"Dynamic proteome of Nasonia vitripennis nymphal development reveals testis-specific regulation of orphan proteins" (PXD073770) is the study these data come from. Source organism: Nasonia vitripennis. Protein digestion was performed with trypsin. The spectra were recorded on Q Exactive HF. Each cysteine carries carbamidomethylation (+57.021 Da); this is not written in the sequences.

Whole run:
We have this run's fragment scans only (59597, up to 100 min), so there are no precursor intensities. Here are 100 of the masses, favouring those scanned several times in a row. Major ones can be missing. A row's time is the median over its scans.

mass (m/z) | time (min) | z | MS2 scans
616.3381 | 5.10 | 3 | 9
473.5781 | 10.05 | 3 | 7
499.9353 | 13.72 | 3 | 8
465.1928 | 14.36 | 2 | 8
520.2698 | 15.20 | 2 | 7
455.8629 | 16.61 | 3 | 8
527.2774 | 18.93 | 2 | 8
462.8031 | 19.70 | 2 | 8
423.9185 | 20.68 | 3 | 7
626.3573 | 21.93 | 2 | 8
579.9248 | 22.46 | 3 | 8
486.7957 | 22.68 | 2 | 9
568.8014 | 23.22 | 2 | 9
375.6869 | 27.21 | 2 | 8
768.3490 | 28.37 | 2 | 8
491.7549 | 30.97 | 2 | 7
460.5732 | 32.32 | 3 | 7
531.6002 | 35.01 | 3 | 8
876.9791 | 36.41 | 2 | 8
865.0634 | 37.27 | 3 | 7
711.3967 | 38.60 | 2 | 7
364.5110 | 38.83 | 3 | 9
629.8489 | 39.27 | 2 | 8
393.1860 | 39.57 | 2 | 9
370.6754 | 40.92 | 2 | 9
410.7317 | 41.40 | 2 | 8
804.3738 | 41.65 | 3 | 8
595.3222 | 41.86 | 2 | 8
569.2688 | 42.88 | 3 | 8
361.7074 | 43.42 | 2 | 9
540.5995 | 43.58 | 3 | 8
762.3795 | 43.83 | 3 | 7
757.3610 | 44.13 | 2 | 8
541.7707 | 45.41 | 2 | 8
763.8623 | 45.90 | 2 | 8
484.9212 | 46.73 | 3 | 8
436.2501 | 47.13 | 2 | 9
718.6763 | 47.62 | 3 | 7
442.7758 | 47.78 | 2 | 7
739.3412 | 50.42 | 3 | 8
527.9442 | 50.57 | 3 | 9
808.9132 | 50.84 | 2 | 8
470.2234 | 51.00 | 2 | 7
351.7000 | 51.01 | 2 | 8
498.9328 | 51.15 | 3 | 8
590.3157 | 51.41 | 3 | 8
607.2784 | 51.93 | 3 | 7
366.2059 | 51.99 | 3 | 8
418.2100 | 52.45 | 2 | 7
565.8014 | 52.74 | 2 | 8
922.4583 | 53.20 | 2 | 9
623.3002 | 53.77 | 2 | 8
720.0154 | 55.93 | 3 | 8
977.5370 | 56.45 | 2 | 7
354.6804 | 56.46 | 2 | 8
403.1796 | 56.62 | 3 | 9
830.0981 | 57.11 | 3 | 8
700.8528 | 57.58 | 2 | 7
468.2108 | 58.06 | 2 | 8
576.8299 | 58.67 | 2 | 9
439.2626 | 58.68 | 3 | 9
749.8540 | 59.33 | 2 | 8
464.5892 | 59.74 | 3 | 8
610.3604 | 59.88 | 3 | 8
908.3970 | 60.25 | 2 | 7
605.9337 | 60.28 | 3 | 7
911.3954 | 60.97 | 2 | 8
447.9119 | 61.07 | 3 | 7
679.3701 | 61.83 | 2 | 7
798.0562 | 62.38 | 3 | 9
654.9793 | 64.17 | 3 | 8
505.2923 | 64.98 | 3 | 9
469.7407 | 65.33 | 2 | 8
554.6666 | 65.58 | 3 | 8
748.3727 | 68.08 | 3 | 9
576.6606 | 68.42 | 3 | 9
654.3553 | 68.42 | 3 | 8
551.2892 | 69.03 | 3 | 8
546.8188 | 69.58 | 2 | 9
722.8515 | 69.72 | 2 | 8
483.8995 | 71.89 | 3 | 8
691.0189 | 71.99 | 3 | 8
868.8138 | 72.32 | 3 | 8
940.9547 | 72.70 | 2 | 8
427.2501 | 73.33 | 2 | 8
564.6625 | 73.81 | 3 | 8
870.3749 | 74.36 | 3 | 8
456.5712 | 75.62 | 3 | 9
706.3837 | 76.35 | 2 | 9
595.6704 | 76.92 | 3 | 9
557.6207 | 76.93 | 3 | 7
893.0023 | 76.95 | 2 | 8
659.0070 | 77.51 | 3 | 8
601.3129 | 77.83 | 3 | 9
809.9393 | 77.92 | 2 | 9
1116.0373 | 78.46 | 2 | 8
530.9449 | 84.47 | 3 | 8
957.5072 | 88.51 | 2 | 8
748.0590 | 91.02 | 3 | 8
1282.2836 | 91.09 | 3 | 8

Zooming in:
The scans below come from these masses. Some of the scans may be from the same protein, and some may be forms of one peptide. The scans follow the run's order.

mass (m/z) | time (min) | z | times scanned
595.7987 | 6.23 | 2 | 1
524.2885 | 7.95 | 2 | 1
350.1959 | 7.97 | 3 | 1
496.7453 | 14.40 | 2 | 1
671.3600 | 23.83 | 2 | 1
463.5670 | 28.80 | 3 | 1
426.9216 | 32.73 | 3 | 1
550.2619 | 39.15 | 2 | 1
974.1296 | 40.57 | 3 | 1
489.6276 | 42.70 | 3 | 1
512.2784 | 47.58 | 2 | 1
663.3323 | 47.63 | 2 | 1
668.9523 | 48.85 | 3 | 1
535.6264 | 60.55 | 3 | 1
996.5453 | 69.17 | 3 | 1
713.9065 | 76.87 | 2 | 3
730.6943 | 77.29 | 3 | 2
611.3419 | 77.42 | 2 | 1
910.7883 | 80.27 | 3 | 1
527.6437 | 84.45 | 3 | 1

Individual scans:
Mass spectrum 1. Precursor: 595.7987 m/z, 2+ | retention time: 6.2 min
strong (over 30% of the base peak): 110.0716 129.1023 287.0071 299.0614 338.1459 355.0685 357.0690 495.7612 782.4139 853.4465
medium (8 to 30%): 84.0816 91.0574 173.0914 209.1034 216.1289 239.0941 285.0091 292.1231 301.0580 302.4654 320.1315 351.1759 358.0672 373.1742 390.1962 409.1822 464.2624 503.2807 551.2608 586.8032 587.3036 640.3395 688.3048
Peak annotations:
- 390.1962: y3
- 503.2807: y4
- 640.3395: y5
- 782.4139: y7
- 853.4465: y8
- 495.7612: y9(2+)
- 338.1459: b3
- 409.1822: b4
- 551.2608: b6
- 688.3048: b7
- 129.1023: y1-H2O
- 373.1742: y3-NH3
- 320.1315: b3-H2O
- 173.0914: a2
- 586.8032: p-H2O(2+)
- 209.1034: internal HA
- 351.1759: internal HAAA
- 84.0816: imm K-NH3
- 110.0716: imm H
- 587.3036: p-H2O(2+)+i
Proposed sequence: AEHAAAHINEK - almost certain, 99%

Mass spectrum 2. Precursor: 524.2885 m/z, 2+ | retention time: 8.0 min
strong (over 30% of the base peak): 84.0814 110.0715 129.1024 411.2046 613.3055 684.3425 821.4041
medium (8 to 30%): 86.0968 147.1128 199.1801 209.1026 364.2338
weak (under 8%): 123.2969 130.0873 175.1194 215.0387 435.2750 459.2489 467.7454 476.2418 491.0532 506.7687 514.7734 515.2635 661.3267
Peak annotations:
- 175.1194: y1
- 476.2418: y4
- 613.3055: y5
- 684.3425: y6
- 821.4041: y7
- 411.2046: y7(2+)
- 467.7454: y8(2+)
- 364.2338: b3
- 435.2750: b4
- 199.1801: a2
- 209.1026: internal HA
- 459.2489: internal IHAH
- 86.0968: imm L/I
- 110.0715: imm H
Proposed sequence: LIHAHEATR - almost certain, 99%

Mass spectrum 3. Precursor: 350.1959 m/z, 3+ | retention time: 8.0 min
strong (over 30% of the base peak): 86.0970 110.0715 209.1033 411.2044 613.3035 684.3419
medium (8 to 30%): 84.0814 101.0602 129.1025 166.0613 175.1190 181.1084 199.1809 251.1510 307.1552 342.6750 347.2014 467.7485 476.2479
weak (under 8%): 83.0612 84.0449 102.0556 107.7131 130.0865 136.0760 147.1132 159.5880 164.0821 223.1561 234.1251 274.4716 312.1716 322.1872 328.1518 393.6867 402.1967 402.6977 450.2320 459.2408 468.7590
Peak annotations:
- 175.1190: y1
- 347.2014: y3
- 476.2479: y4
- 613.3035: y5
- 307.1552: y5(2+)
- 684.3419: y6
- 342.6750: y6(2+)
- 411.2044: y7(2+)
- 274.4716: y7(3+)
- 467.7485: y8(2+)
- 402.1967: y7-H2O(2+)
- 402.6977: y7-NH3(2+)
- 459.2408: y8-NH3(2+)
- 199.1809: a2
- 181.1084: internal HA-CO
- 209.1033: internal HA
- 223.1561: internal IH-CO
- 251.1510: internal IH
- 322.1872: internal IHA
- 84.0449: imm E-H2O
- 86.0970: imm L/I
- 102.0556: imm E
- 110.0715: imm H
Proposed sequence: LIHAHEATR picked at isotope +1 - almost certain, 99%

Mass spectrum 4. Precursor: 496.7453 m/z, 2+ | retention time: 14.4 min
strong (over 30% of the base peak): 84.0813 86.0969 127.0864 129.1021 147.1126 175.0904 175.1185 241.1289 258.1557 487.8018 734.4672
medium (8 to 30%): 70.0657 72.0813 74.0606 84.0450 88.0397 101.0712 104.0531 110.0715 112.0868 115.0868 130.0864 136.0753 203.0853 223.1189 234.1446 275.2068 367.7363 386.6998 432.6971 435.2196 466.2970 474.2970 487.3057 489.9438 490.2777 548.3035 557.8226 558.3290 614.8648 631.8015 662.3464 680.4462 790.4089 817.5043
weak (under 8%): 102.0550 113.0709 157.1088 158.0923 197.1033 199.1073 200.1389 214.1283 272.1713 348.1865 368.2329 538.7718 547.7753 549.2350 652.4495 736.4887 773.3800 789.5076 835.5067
Peak annotations:
- 147.1126: y1
- 348.1865: y3
- 435.2196: y4
- 548.3035: y5
- 662.3464: y6
- 790.4089: y7
- 203.0853: b2
- 129.1021: y1-H2O
- 130.0864: y1-NH3
- 773.3800: y7-NH3
- 386.6998: y7-H2O(2+)
- 175.0904: a2
- 84.0450: imm Q-NH3
- 84.0813: imm K-NH3
- 86.0969: imm L/I
- 101.0712: imm Q
- 104.0531: imm M
Proposed sequence: AMQNLSSNK - almost certain, 99%

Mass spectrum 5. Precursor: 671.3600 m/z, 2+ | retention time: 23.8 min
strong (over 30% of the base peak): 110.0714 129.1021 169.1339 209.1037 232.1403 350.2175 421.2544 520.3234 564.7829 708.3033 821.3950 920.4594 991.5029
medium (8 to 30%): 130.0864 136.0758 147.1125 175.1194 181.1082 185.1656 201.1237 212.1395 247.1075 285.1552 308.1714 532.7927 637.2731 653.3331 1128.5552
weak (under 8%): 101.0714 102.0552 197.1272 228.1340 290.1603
Peak annotations:
- 175.1194: y1
- 637.2731: y5
- 708.3033: y6
- 821.3950: y7
- 920.4594: y8
- 991.5029: y9
- 1128.5552: y10
- 564.7829: y10(2+)
- 350.2175: b3
- 421.2544: b4
- 520.3234: b5
- 185.1656: a2
- 181.1082: internal HA-CO
- 209.1037: internal HA
- 308.1714: internal VHA
- 110.0714: imm H
Proposed sequence: IVHAVLASNTCR picked at isotope +1 - almost certain, 99%

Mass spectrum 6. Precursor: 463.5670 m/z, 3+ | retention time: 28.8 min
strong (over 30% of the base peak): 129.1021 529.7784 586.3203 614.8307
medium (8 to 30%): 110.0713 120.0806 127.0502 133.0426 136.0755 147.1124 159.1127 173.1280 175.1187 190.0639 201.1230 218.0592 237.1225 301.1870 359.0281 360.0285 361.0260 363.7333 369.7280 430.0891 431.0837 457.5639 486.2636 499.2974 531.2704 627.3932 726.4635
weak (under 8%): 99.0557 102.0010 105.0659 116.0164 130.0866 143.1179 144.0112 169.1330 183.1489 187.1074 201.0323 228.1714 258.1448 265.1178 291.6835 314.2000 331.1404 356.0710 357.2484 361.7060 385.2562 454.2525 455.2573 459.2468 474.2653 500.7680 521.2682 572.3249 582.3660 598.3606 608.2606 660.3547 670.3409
Peak annotations:
- 175.1187: y1
- 531.2704: y4
- 486.2636: y8(2+)
- 529.7784: y9(2+)
- 586.3203: y10(2+)
- 614.8307: y11(2+)
- 218.0592: b2
- 331.1404: b3
- 670.3409: y5-NH3
- 521.2682: y9-NH3(2+)
- 133.0426: a1
- 190.0639: a2
- 457.5639: p-H2O(3+)
- 173.1280: internal LS-CO
- 201.1230: internal LS
- 258.1448: internal GLS
Proposed sequence: CGLSGNIRPVCR - almost certain, 99%

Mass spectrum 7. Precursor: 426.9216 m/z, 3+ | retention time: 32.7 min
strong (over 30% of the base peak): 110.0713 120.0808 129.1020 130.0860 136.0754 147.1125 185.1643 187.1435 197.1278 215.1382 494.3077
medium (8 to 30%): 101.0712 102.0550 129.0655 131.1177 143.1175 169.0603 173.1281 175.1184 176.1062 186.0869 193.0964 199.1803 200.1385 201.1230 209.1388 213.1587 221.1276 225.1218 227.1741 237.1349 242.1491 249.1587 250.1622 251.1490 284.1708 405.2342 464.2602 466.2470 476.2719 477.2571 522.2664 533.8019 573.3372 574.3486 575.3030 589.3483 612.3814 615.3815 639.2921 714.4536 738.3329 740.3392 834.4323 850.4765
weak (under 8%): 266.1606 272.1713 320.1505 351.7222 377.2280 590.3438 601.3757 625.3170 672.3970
Peak annotations:
- 147.1125: y1
- 672.3970: y6
- 405.2342: y7(2+)
- 477.2571: y9(2+)
- 533.8019: y10(2+)
- 590.3438: y11(2+)
- 213.1587: b2
- 129.1020: y1-H2O
- 130.0860: y1-NH3
- 589.3483: b6-H2O
- 185.1643: a2
- 101.0712: imm Q
- 110.0713: imm H
Proposed sequence: VIIGSHQINAVK - almost certain, 99%

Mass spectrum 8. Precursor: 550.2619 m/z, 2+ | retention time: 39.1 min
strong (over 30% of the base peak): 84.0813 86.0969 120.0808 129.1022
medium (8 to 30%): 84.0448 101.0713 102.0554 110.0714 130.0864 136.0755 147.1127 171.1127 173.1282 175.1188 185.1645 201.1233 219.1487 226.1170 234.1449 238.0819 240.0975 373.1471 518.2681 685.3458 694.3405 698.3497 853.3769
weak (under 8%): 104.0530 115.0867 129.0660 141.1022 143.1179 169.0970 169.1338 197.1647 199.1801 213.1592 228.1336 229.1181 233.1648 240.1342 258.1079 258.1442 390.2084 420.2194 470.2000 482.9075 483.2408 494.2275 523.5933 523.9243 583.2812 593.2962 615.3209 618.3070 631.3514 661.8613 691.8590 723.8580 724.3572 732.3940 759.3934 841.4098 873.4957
Peak annotations:
- 147.1127: y1
- 234.1449: y2
- 494.2275: y4
- 593.2962: y5
- 694.3405: y6
- 841.4098: y7
- 258.1079: b2
- 129.1022: y1-H2O
- 130.0864: y1-NH3
- 240.0975: b2-H2O
- 102.0554: a1
- 84.0448: imm E-H2O
- 84.0813: imm K-NH3
- 101.0713: imm Q
- 104.0530: imm M
- 120.0808: imm F
Proposed sequence: EQFTVMESK picked at isotope +1 - almost certain, 99%

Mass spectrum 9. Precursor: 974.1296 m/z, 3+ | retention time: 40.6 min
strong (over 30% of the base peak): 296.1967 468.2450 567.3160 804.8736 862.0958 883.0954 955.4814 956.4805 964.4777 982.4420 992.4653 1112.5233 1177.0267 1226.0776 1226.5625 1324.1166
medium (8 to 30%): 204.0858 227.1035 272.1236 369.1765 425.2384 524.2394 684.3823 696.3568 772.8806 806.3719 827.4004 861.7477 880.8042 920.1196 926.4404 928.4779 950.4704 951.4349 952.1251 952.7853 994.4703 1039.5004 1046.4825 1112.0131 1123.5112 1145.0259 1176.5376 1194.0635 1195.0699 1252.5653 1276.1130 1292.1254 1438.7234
Peak annotations: nothing assigned
Proposed sequence: unidentified

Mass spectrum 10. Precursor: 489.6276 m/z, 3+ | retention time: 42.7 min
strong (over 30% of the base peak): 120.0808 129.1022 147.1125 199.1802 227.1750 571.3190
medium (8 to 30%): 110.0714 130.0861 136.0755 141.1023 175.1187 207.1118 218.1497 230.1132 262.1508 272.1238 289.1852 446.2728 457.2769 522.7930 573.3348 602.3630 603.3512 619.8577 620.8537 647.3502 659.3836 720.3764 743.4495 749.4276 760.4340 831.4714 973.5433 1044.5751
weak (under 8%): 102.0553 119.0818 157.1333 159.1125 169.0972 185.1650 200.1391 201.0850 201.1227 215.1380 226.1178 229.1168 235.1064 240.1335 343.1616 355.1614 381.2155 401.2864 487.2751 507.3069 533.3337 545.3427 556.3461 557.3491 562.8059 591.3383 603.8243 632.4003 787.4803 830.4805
Peak annotations:
- 175.1187: y1
- 446.2728: y4
- 545.3427: y5
- 659.3836: y6
- 787.4803: y7
- 973.5433: y9
- 487.2751: y9(2+)
- 1044.5751: y10
- 522.7930: y10(2+)
- 571.3190: y11(2+)
- 381.2155: y11(3+)
- 620.8537: y12(2+)
- 227.1750: b2
- 562.8059: y11-NH3(2+)
- 199.1802: a2
- 226.1178: internal PAG
- 355.1614: internal PAGE
- 102.0553: imm E
Proposed sequence: ILVPAGEKNVTIGR - almost certain, 99%

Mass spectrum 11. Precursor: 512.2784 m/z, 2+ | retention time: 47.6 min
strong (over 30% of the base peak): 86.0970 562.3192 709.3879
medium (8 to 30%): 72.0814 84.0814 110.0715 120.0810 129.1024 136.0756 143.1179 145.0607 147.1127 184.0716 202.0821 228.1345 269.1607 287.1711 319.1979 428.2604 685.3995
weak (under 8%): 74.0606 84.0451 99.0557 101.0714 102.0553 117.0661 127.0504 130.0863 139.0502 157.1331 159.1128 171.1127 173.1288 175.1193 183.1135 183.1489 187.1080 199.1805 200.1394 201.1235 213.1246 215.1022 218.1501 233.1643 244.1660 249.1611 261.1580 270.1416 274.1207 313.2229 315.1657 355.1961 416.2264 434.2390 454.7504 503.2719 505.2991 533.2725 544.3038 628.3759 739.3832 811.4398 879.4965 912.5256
Peak annotations:
- 147.1127: y1
- 218.1501: y2
- 319.1979: y3
- 505.2991: y5
- 562.3192: y6
- 709.3879: y7
- 355.1961: y7(2+)
- 879.4965: y9
- 145.0607: b2
- 202.0821: b3
- 315.1657: b4
- 129.1024: y1-H2O
- 130.0863: y1-NH3
- 200.1394: y2-H2O
- 201.1235: y2-NH3
- 544.3038: y6-H2O
- 127.0504: b2-H2O
- 184.0716: b3-H2O
- 117.0661: a2
- 287.1711: a4
- 503.2719: p-H2O(2+)
- 143.1179: internal GL-CO
- 159.1128: internal SV-CO
- 171.1127: internal GL
- 187.1080: internal SV
- 233.1643: internal LF-CO
- 261.1580: internal LF
- 72.0814: imm V
- 74.0606: imm T
- 84.0814: imm K-NH3
- 86.0970: imm L/I
- 120.0810: imm F
Proposed sequence: GSGLFGSVTAK - almost certain, 99%

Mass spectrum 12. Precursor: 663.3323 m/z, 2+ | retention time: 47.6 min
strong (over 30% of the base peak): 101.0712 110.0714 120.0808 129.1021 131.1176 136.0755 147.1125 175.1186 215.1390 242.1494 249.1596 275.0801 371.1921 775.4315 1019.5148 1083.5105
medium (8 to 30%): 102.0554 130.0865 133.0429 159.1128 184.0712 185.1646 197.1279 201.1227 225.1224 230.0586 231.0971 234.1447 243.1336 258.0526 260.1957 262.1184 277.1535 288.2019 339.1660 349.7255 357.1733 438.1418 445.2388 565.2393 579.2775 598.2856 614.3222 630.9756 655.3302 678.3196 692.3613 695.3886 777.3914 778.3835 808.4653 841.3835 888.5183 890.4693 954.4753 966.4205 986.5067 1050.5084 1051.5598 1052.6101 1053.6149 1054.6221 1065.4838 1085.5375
Peak annotations:
- 175.1186: y1
- 565.2393: y4
- 678.3196: y5
- 841.3835: y6
- 954.4753: y7
- 1083.5105: y8
- 242.1494: b2
- 371.1921: b3
- 614.3222: y5-CH4SO
- 777.3914: y6-CH4SO
- 890.4693: y7-CH4SO
- 1019.5148: y8-CH4SO
- 225.1224: b2-NH3
- 101.0712: imm Q
- 102.0554: imm E
- 136.0755: imm Y
Proposed sequence: LQELYLM[+15.9949]NER picked at isotope +1 - highly likely, 90% / CNYLLNNSISK - less likely, 10%

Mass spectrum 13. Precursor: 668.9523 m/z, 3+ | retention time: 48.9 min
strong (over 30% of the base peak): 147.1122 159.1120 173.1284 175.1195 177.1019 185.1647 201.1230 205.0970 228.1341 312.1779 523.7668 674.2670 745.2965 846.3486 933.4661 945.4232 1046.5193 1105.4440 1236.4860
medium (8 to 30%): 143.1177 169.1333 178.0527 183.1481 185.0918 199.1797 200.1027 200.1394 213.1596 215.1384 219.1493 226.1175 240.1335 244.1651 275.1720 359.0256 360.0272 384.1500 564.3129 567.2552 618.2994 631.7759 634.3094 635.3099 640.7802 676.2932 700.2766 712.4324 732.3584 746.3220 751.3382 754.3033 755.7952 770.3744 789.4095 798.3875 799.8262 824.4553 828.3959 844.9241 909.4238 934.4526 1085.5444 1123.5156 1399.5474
Peak annotations:
- 175.1195: y1
- 312.1779: y2
- 674.2670: y5
- 745.2965: y6
- 846.3486: y7
- 945.4232: y8
- 1105.4440: y9
- 1236.4860: y10
- 1399.5474: y11
- 700.2766: y11(2+)
- 799.8262: y13(2+)
- 205.0970: b2
- 755.7952: y12-NH3(2+)
- 751.3382: b7-H2O
- 177.1019: a2
Proposed sequence: GFTTAQYMCVTASCDHR - almost certain, 99%

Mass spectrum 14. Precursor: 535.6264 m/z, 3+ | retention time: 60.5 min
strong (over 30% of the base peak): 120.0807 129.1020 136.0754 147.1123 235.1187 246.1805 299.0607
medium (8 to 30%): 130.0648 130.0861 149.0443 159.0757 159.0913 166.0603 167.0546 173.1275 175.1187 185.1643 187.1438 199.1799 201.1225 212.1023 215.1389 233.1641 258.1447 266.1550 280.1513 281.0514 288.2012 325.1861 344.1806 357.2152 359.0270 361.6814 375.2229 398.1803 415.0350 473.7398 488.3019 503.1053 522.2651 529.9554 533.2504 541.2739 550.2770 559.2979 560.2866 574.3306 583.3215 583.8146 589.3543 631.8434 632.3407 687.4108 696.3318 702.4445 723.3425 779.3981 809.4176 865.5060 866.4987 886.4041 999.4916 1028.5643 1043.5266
Peak annotations:
- 147.1123: y1
- 246.1805: y2
- 375.2229: y3
- 488.3019: y4
- 589.3543: y5
- 702.4445: y6
- 865.5060: y7
- 1028.5643: y8
- 583.3215: y9(2+)
- 631.8434: y10(2+)
- 559.2979: b9(2+)
- 129.1020: y1-H2O
- 130.0861: y1-NH3
- 357.2152: y3-H2O
- 212.1023: b2-H2O
- 325.1861: b3-H2O
- 560.2866: b5-NH3
- 280.1513: b5-H2O(2+)
- 723.3425: b6-NH3
- 361.6814: b6-H2O(2+)
- 886.4041: b7-NH3
- 999.4916: b8-NH3
- 550.2770: b9-H2O(2+)
- 529.9554: p-NH3(3+)
- 187.1438: internal TI-CO
- 215.1389: internal TI
- 235.1187: internal PH
- 344.1806: internal TIE
- 398.1803: internal PHY
- 136.0754: imm Y
- 632.3407: y10(2+)+i
Proposed sequence: QTIPHYYLTIEVK - almost certain, 99%

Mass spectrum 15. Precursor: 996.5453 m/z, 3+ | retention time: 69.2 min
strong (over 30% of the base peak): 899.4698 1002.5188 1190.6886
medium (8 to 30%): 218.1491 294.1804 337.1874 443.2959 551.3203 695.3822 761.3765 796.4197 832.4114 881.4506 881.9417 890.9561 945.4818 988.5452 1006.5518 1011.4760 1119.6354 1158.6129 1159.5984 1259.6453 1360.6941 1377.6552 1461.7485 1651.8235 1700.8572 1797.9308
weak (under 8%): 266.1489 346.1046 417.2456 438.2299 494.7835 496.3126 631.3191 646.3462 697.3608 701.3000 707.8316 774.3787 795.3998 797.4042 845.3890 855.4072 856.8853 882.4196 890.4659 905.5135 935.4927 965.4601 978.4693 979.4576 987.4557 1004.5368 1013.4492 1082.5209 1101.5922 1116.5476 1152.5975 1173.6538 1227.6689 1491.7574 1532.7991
Peak annotations:
- 218.1491: y2
- 417.2456: y4
- 646.3462: y6
- 761.3765: y7
- 832.4114: y8
- 945.4818: y9
- 1002.5188: y10
- 1101.5922: y11
- 1158.6129: y12
- 1259.6453: y13
- 1360.6941: y14
- 1461.7485: y15
- 1532.7991: y16
- 1700.8572: y18
- 1797.9308: y19
- 899.4698: y19(2+)
- 695.3822: b8
- 905.5135: b10
- 1006.5518: b11
- 1119.6354: b12
- 1190.6886: b13
- 890.4659: y19-H2O(2+)
- 890.9561: y19-NH3(2+)
- 266.1489: b3-NH3
- 988.5452: b11-H2O
- 494.7835: b11-H2O(2+)
- 551.3203: b12-H2O(2+)
- 1173.6538: b13-NH3
- 935.4927: b21-NH3(2+)
- 337.1874: internal APPA
- 438.2299: internal PPAAT
- 496.3126: internal PITLA
Proposed sequence: KGPGANGIPITLAPPAATTTGVGLADTQAQAK - almost certain, 99%

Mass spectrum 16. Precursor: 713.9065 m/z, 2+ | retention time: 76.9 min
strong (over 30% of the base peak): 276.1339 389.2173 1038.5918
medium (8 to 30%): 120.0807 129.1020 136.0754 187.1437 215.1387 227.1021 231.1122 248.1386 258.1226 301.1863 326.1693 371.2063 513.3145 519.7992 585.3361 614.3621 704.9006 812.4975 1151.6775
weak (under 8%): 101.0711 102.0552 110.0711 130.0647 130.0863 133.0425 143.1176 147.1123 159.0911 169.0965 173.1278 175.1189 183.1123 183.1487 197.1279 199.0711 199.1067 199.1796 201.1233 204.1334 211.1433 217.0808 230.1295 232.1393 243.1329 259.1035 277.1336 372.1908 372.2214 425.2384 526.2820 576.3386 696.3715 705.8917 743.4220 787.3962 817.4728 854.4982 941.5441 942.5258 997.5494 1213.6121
Peak annotations:
- 175.1189: y1
- 232.1393: y2
- 513.3145: y5
- 614.3621: y6
- 812.4975: y8
- 941.5441: y9
- 1038.5918: y10
- 519.7992: y10(2+)
- 1151.6775: y11
- 576.3386: y11(2+)
- 276.1339: b2
- 389.2173: b3
- 258.1226: b2-H2O
- 371.2063: b3-H2O
- 372.1908: b3-NH3
- 696.3715: b6-H2O
- 101.0711: a1
- 248.1386: a2
- 704.9006: p-H2O(2+)
- 169.0965: internal PA
- 173.1278: internal VT-CO
- 183.1123: internal VT-H2O
- 183.1487: internal LP-CO
- 199.1067: internal TP
- 201.1233: internal VT
- 211.1433: internal LP
- 227.1021: internal PE
- 326.1693: internal PEV
- 425.2384: internal PEVV
- 102.0552: imm E
- 120.0807: imm F
Proposed sequence: QFLPEVVTPAIGR - almost certain, 99%

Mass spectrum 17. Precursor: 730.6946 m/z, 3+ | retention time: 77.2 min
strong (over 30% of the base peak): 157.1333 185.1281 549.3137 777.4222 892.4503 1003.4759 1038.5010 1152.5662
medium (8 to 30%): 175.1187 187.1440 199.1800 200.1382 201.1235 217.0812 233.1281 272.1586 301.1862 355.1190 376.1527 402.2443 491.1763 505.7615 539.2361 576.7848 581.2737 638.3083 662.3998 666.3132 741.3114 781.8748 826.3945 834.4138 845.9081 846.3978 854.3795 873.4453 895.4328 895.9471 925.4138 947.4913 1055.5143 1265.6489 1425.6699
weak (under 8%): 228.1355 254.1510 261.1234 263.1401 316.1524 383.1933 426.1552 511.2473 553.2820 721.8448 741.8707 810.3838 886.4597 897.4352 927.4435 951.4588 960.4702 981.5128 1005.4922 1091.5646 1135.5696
Peak annotations:
- 175.1187: y1
- 402.2443: y3
- 549.3137: y4
- 662.3998: y5
- 777.4222: y6
- 892.4503: y7
- 1055.5143: y8
- 1152.5662: y9
- 576.7848: y9(2+)
- 1265.6489: y10
- 1425.6699: y11
- 781.8748: y12(2+)
- 810.3838: y13(2+)
- 845.9081: y14(2+)
- 895.4328: y15(2+)
- 1003.4759: y17(2+)
- 185.1281: b2
- 272.1586: b3
- 383.1933: b8(2+)
- 925.4138: b9
- 1038.5010: b10
- 1135.5696: b11
- 254.1510: b3-H2O
- 157.1333: a2
- 200.1382: internal QV-CO
- 201.1235: internal LS
- 217.0812: internal SE
- 228.1355: internal QV
- 233.1281: internal PY-CO
- 261.1234: internal PY
- 316.1524: internal SEV
- 355.1190: internal GHC
- 376.1527: internal PYD
- 426.1552: internal AGHC
- 491.1763: internal PYDD
Proposed sequence: ALSEVAGHCLPYDDLFQVR - almost certain, 99%

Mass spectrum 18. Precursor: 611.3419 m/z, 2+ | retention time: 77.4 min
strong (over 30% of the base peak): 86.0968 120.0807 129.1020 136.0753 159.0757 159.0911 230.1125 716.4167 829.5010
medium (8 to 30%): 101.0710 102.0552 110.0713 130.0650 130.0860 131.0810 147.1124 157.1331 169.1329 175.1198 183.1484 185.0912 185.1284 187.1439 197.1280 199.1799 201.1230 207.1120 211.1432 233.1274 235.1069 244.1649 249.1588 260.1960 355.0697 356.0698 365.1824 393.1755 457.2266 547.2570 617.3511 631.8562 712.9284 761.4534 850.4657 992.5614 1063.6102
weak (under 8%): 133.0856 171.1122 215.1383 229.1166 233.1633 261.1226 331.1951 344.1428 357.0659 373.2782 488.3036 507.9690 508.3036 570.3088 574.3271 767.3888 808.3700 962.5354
Peak annotations:
- 147.1124: y1
- 260.1960: y2
- 373.2782: y3
- 488.3036: y4
- 617.3511: y5
- 716.4167: y6
- 829.5010: y7
- 992.5614: y8
- 159.0757: b2
- 230.1125: b3
- 393.1755: b4
- 129.1020: y1-H2O
- 130.0860: y1-NH3
- 131.0810: a2
- 365.1824: a4
- 201.1230: internal VE-CO
- 207.1120: internal AY-CO
- 229.1166: internal VE
- 235.1069: internal AY
- 344.1428: internal VED
- 457.2266: internal IVED
- 86.0968: imm L/I
- 102.0552: imm E
- 136.0753: imm Y
Proposed sequence: SAAYIVEDLIK - almost certain, 99%

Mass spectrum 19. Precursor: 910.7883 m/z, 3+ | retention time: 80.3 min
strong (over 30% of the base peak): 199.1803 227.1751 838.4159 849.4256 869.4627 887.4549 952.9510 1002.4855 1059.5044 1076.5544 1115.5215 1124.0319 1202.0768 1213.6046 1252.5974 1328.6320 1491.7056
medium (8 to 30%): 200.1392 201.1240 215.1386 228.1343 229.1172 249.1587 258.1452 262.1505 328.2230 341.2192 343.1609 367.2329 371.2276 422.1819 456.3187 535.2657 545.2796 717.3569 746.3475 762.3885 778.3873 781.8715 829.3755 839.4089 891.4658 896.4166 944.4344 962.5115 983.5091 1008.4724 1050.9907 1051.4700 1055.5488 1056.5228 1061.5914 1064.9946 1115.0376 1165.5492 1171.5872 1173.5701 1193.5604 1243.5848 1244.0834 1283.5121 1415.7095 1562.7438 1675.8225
Peak annotations:
- 422.1819: y3
- 535.2657: y4
- 762.3885: y6
- 849.4256: y7
- 962.5115: y8
- 1076.5544: y9
- 1213.6046: y10
- 1328.6320: y11
- 1491.7056: y12
- 746.3475: y12(2+)
- 1562.7438: y13
- 781.8715: y13(2+)
- 1675.8225: y14
- 838.4159: y14(2+)
- 952.9510: y16(2+)
- 1002.4855: y17(2+)
- 1059.5044: y18(2+)
- 1124.0319: y19(2+)
- 1173.5701: y20(2+)
- 1202.0768: y21(2+)
- 1252.5974: y22(2+)
- 227.1751: b2
- 328.2230: b3
- 1055.5488: b10
- 944.4344: y16-NH3(2+)
- 1050.9907: y18-NH3(2+)
- 1115.5215: y19-NH3(2+)
- 1193.5604: y21-NH3(2+)
- 1243.5848: y22-H2O(2+)
- 1244.0834: y22-NH3(2+)
- 367.2329: b4-H2O
- 199.1803: a2
- 200.1392: internal NL-CO
- 201.1240: internal LS
- 215.1386: internal LT
- 228.1343: internal NL
- 229.1172: internal VE
- 258.1452: internal TGV
- 341.2192: internal NIL
- 343.1609: internal VEN
- 371.2276: internal LTGV
Proposed sequence: LLTGVENVNDLAYDHNLSNILSCR - almost certain, 99%

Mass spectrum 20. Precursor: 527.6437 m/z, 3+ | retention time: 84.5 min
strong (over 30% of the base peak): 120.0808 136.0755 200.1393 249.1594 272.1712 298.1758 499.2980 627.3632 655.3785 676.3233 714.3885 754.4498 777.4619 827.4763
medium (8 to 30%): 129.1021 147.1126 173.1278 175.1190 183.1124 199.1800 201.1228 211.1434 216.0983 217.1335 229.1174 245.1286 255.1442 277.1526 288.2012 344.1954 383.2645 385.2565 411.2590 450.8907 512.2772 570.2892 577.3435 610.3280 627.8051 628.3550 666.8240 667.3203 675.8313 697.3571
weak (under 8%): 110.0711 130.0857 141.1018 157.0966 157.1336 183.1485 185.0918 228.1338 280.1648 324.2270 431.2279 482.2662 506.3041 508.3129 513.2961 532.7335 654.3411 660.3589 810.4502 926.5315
Peak annotations:
- 175.1190: y1
- 272.1712: y2
- 385.2565: y3
- 499.2980: y4
- 714.3885: y6
- 827.4763: y7
- 185.0918: b2
- 298.1758: b3
- 411.2590: b4
- 508.3129: b5
- 655.3785: b6
- 754.4498: b7
- 255.1442: y2-NH3
- 610.3280: y5-NH3
- 697.3571: y6-NH3
- 810.4502: y7-NH3
- 280.1648: b3-H2O
- 157.0966: a2
- 383.2645: a4
- 173.1278: internal LS-CO
- 183.1124: internal LS-H2O
- 183.1485: internal PL-CO
- 200.1393: internal NL-CO
- 201.1228: internal LS
- 211.1434: internal PL
- 216.0983: internal SQ
- 217.1335: internal PF-CO
- 228.1338: internal NL
- 245.1286: internal PF
- 324.2270: internal PLL
- 344.1954: internal PFV
- 120.0808: imm F
Proposed sequence: SPLLPFVLSQNLPR - almost certain, 99%

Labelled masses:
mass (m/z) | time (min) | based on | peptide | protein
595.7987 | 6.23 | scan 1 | AEHAAAHINEK | Cuticle protein 18.7-like (A0A7M7G2G3)
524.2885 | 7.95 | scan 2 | LIHAHEATR | Cuticle protein 18.7-like (A0A7M7G2G3)
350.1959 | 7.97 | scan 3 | LIHAHEATR picked at isotope +1 | Cuticle protein 18.7-like (A0A7M7G2G3)
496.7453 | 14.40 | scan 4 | AMQNLSSNK | NADH-ubiquinone oxidoreductase 75 kDa subunit, mitochondrial (A0A7M7R297)
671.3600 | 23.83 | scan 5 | IVHAVLASNTCR picked at isotope +1 | Ubiquitin conjugation factor E4 B (A0A7M7H8F2)
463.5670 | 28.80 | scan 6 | CGLSGNIRPVCR | Ubiquitin conjugation factor E4 B (A0A7M7H8F2)
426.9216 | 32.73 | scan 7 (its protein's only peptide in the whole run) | VIIGSHQINAVK | Protein farnesyltransferase subunit beta (A0A7M7QHA4) (rests on one peptide)
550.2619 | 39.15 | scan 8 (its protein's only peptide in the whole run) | EQFTVMESK picked at isotope +1 | Carboxypeptidase (A0A7M7GD42) (rests on one peptide)
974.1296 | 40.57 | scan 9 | unknown | -
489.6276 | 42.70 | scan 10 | ILVPAGEKNVTIGR | Acetyltransferase component of pyruvate dehydrogenase complex (A0A7M7QK68)
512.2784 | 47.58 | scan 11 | GSGLFGSVTAK | Acetyltransferase component of pyruvate dehydrogenase complex (A0A7M7QK68)
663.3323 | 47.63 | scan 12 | LQELYLM[+15.9949]NER picked at isotope +1 | Kinesin-like protein (A0A7M7TDY1)
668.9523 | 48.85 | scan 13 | GFTTAQYMCVTASCDHR | Acetyltransferase component of pyruvate dehydrogenase complex (A0A7M7QK68)
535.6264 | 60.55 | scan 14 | QTIPHYYLTIEVK | Acetyltransferase component of pyruvate dehydrogenase complex (A0A7M7QK68)
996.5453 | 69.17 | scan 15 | KGPGANGIPITLAPPAATTTGVGLADTQAQAK | Kinesin-like protein unc-104 (A0A7M7M2Q6)
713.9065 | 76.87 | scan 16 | QFLPEVVTPAIGR | Ubiquitin conjugation factor E4 B (A0A7M7H8F2)
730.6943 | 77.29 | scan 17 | ALSEVAGHCLPYDDLFQVR | NADH-ubiquinone oxidoreductase 75 kDa subunit, mitochondrial (A0A7M7R297)
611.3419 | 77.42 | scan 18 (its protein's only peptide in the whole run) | SAAYIVEDLIK | Carboxypeptidase (A0A7M7GD42) (rests on one peptide)
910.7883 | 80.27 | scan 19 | LLTGVENVNDLAYDHNLSNILSCR | Ubiquitin conjugation factor E4 B (A0A7M7H8F2)
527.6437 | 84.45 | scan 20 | SPLLPFVLSQNLPR | Ubiquitin conjugation factor E4 B (A0A7M7H8F2)

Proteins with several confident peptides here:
- Scans 1, 2 and 3: 2 peptides of Cuticle protein 18.7-like (100119528, A0A7M7G2G3). These scans cover residues 49-59 and 139-147 of its 152 residues.
- Scans 4 and 17: 2 peptides of NADH-ubiquinone oxidoreductase 75 kDa subunit, mitochondrial (A0A7M7R297). These scans cover residues 339-347 and 634-652 of its 729 residues.
- Scans 5, 6, 16, 19 and 20: 5 peptides of Ubiquitin conjugation factor E4 B (100118546, A0A7M7H8F2). These scans cover residues 340-353, 410-421, 428-440, 497-508 and 710-733 of its 1166 residues.
- Scans 8 and 18: 2 peptides of Carboxypeptidase (100119114, A0A7M7GD42). These scans cover residues 263-271 and 364-374 of its 466 residues.
- Scans 10, 11, 13 and 14: 4 peptides of Acetyltransferase component of pyruvate dehydrogenase complex (100122952, A0A7M7QK68). These scans cover residues 125-138, 228-238, 282-294 and 447-463 of its 489 residues.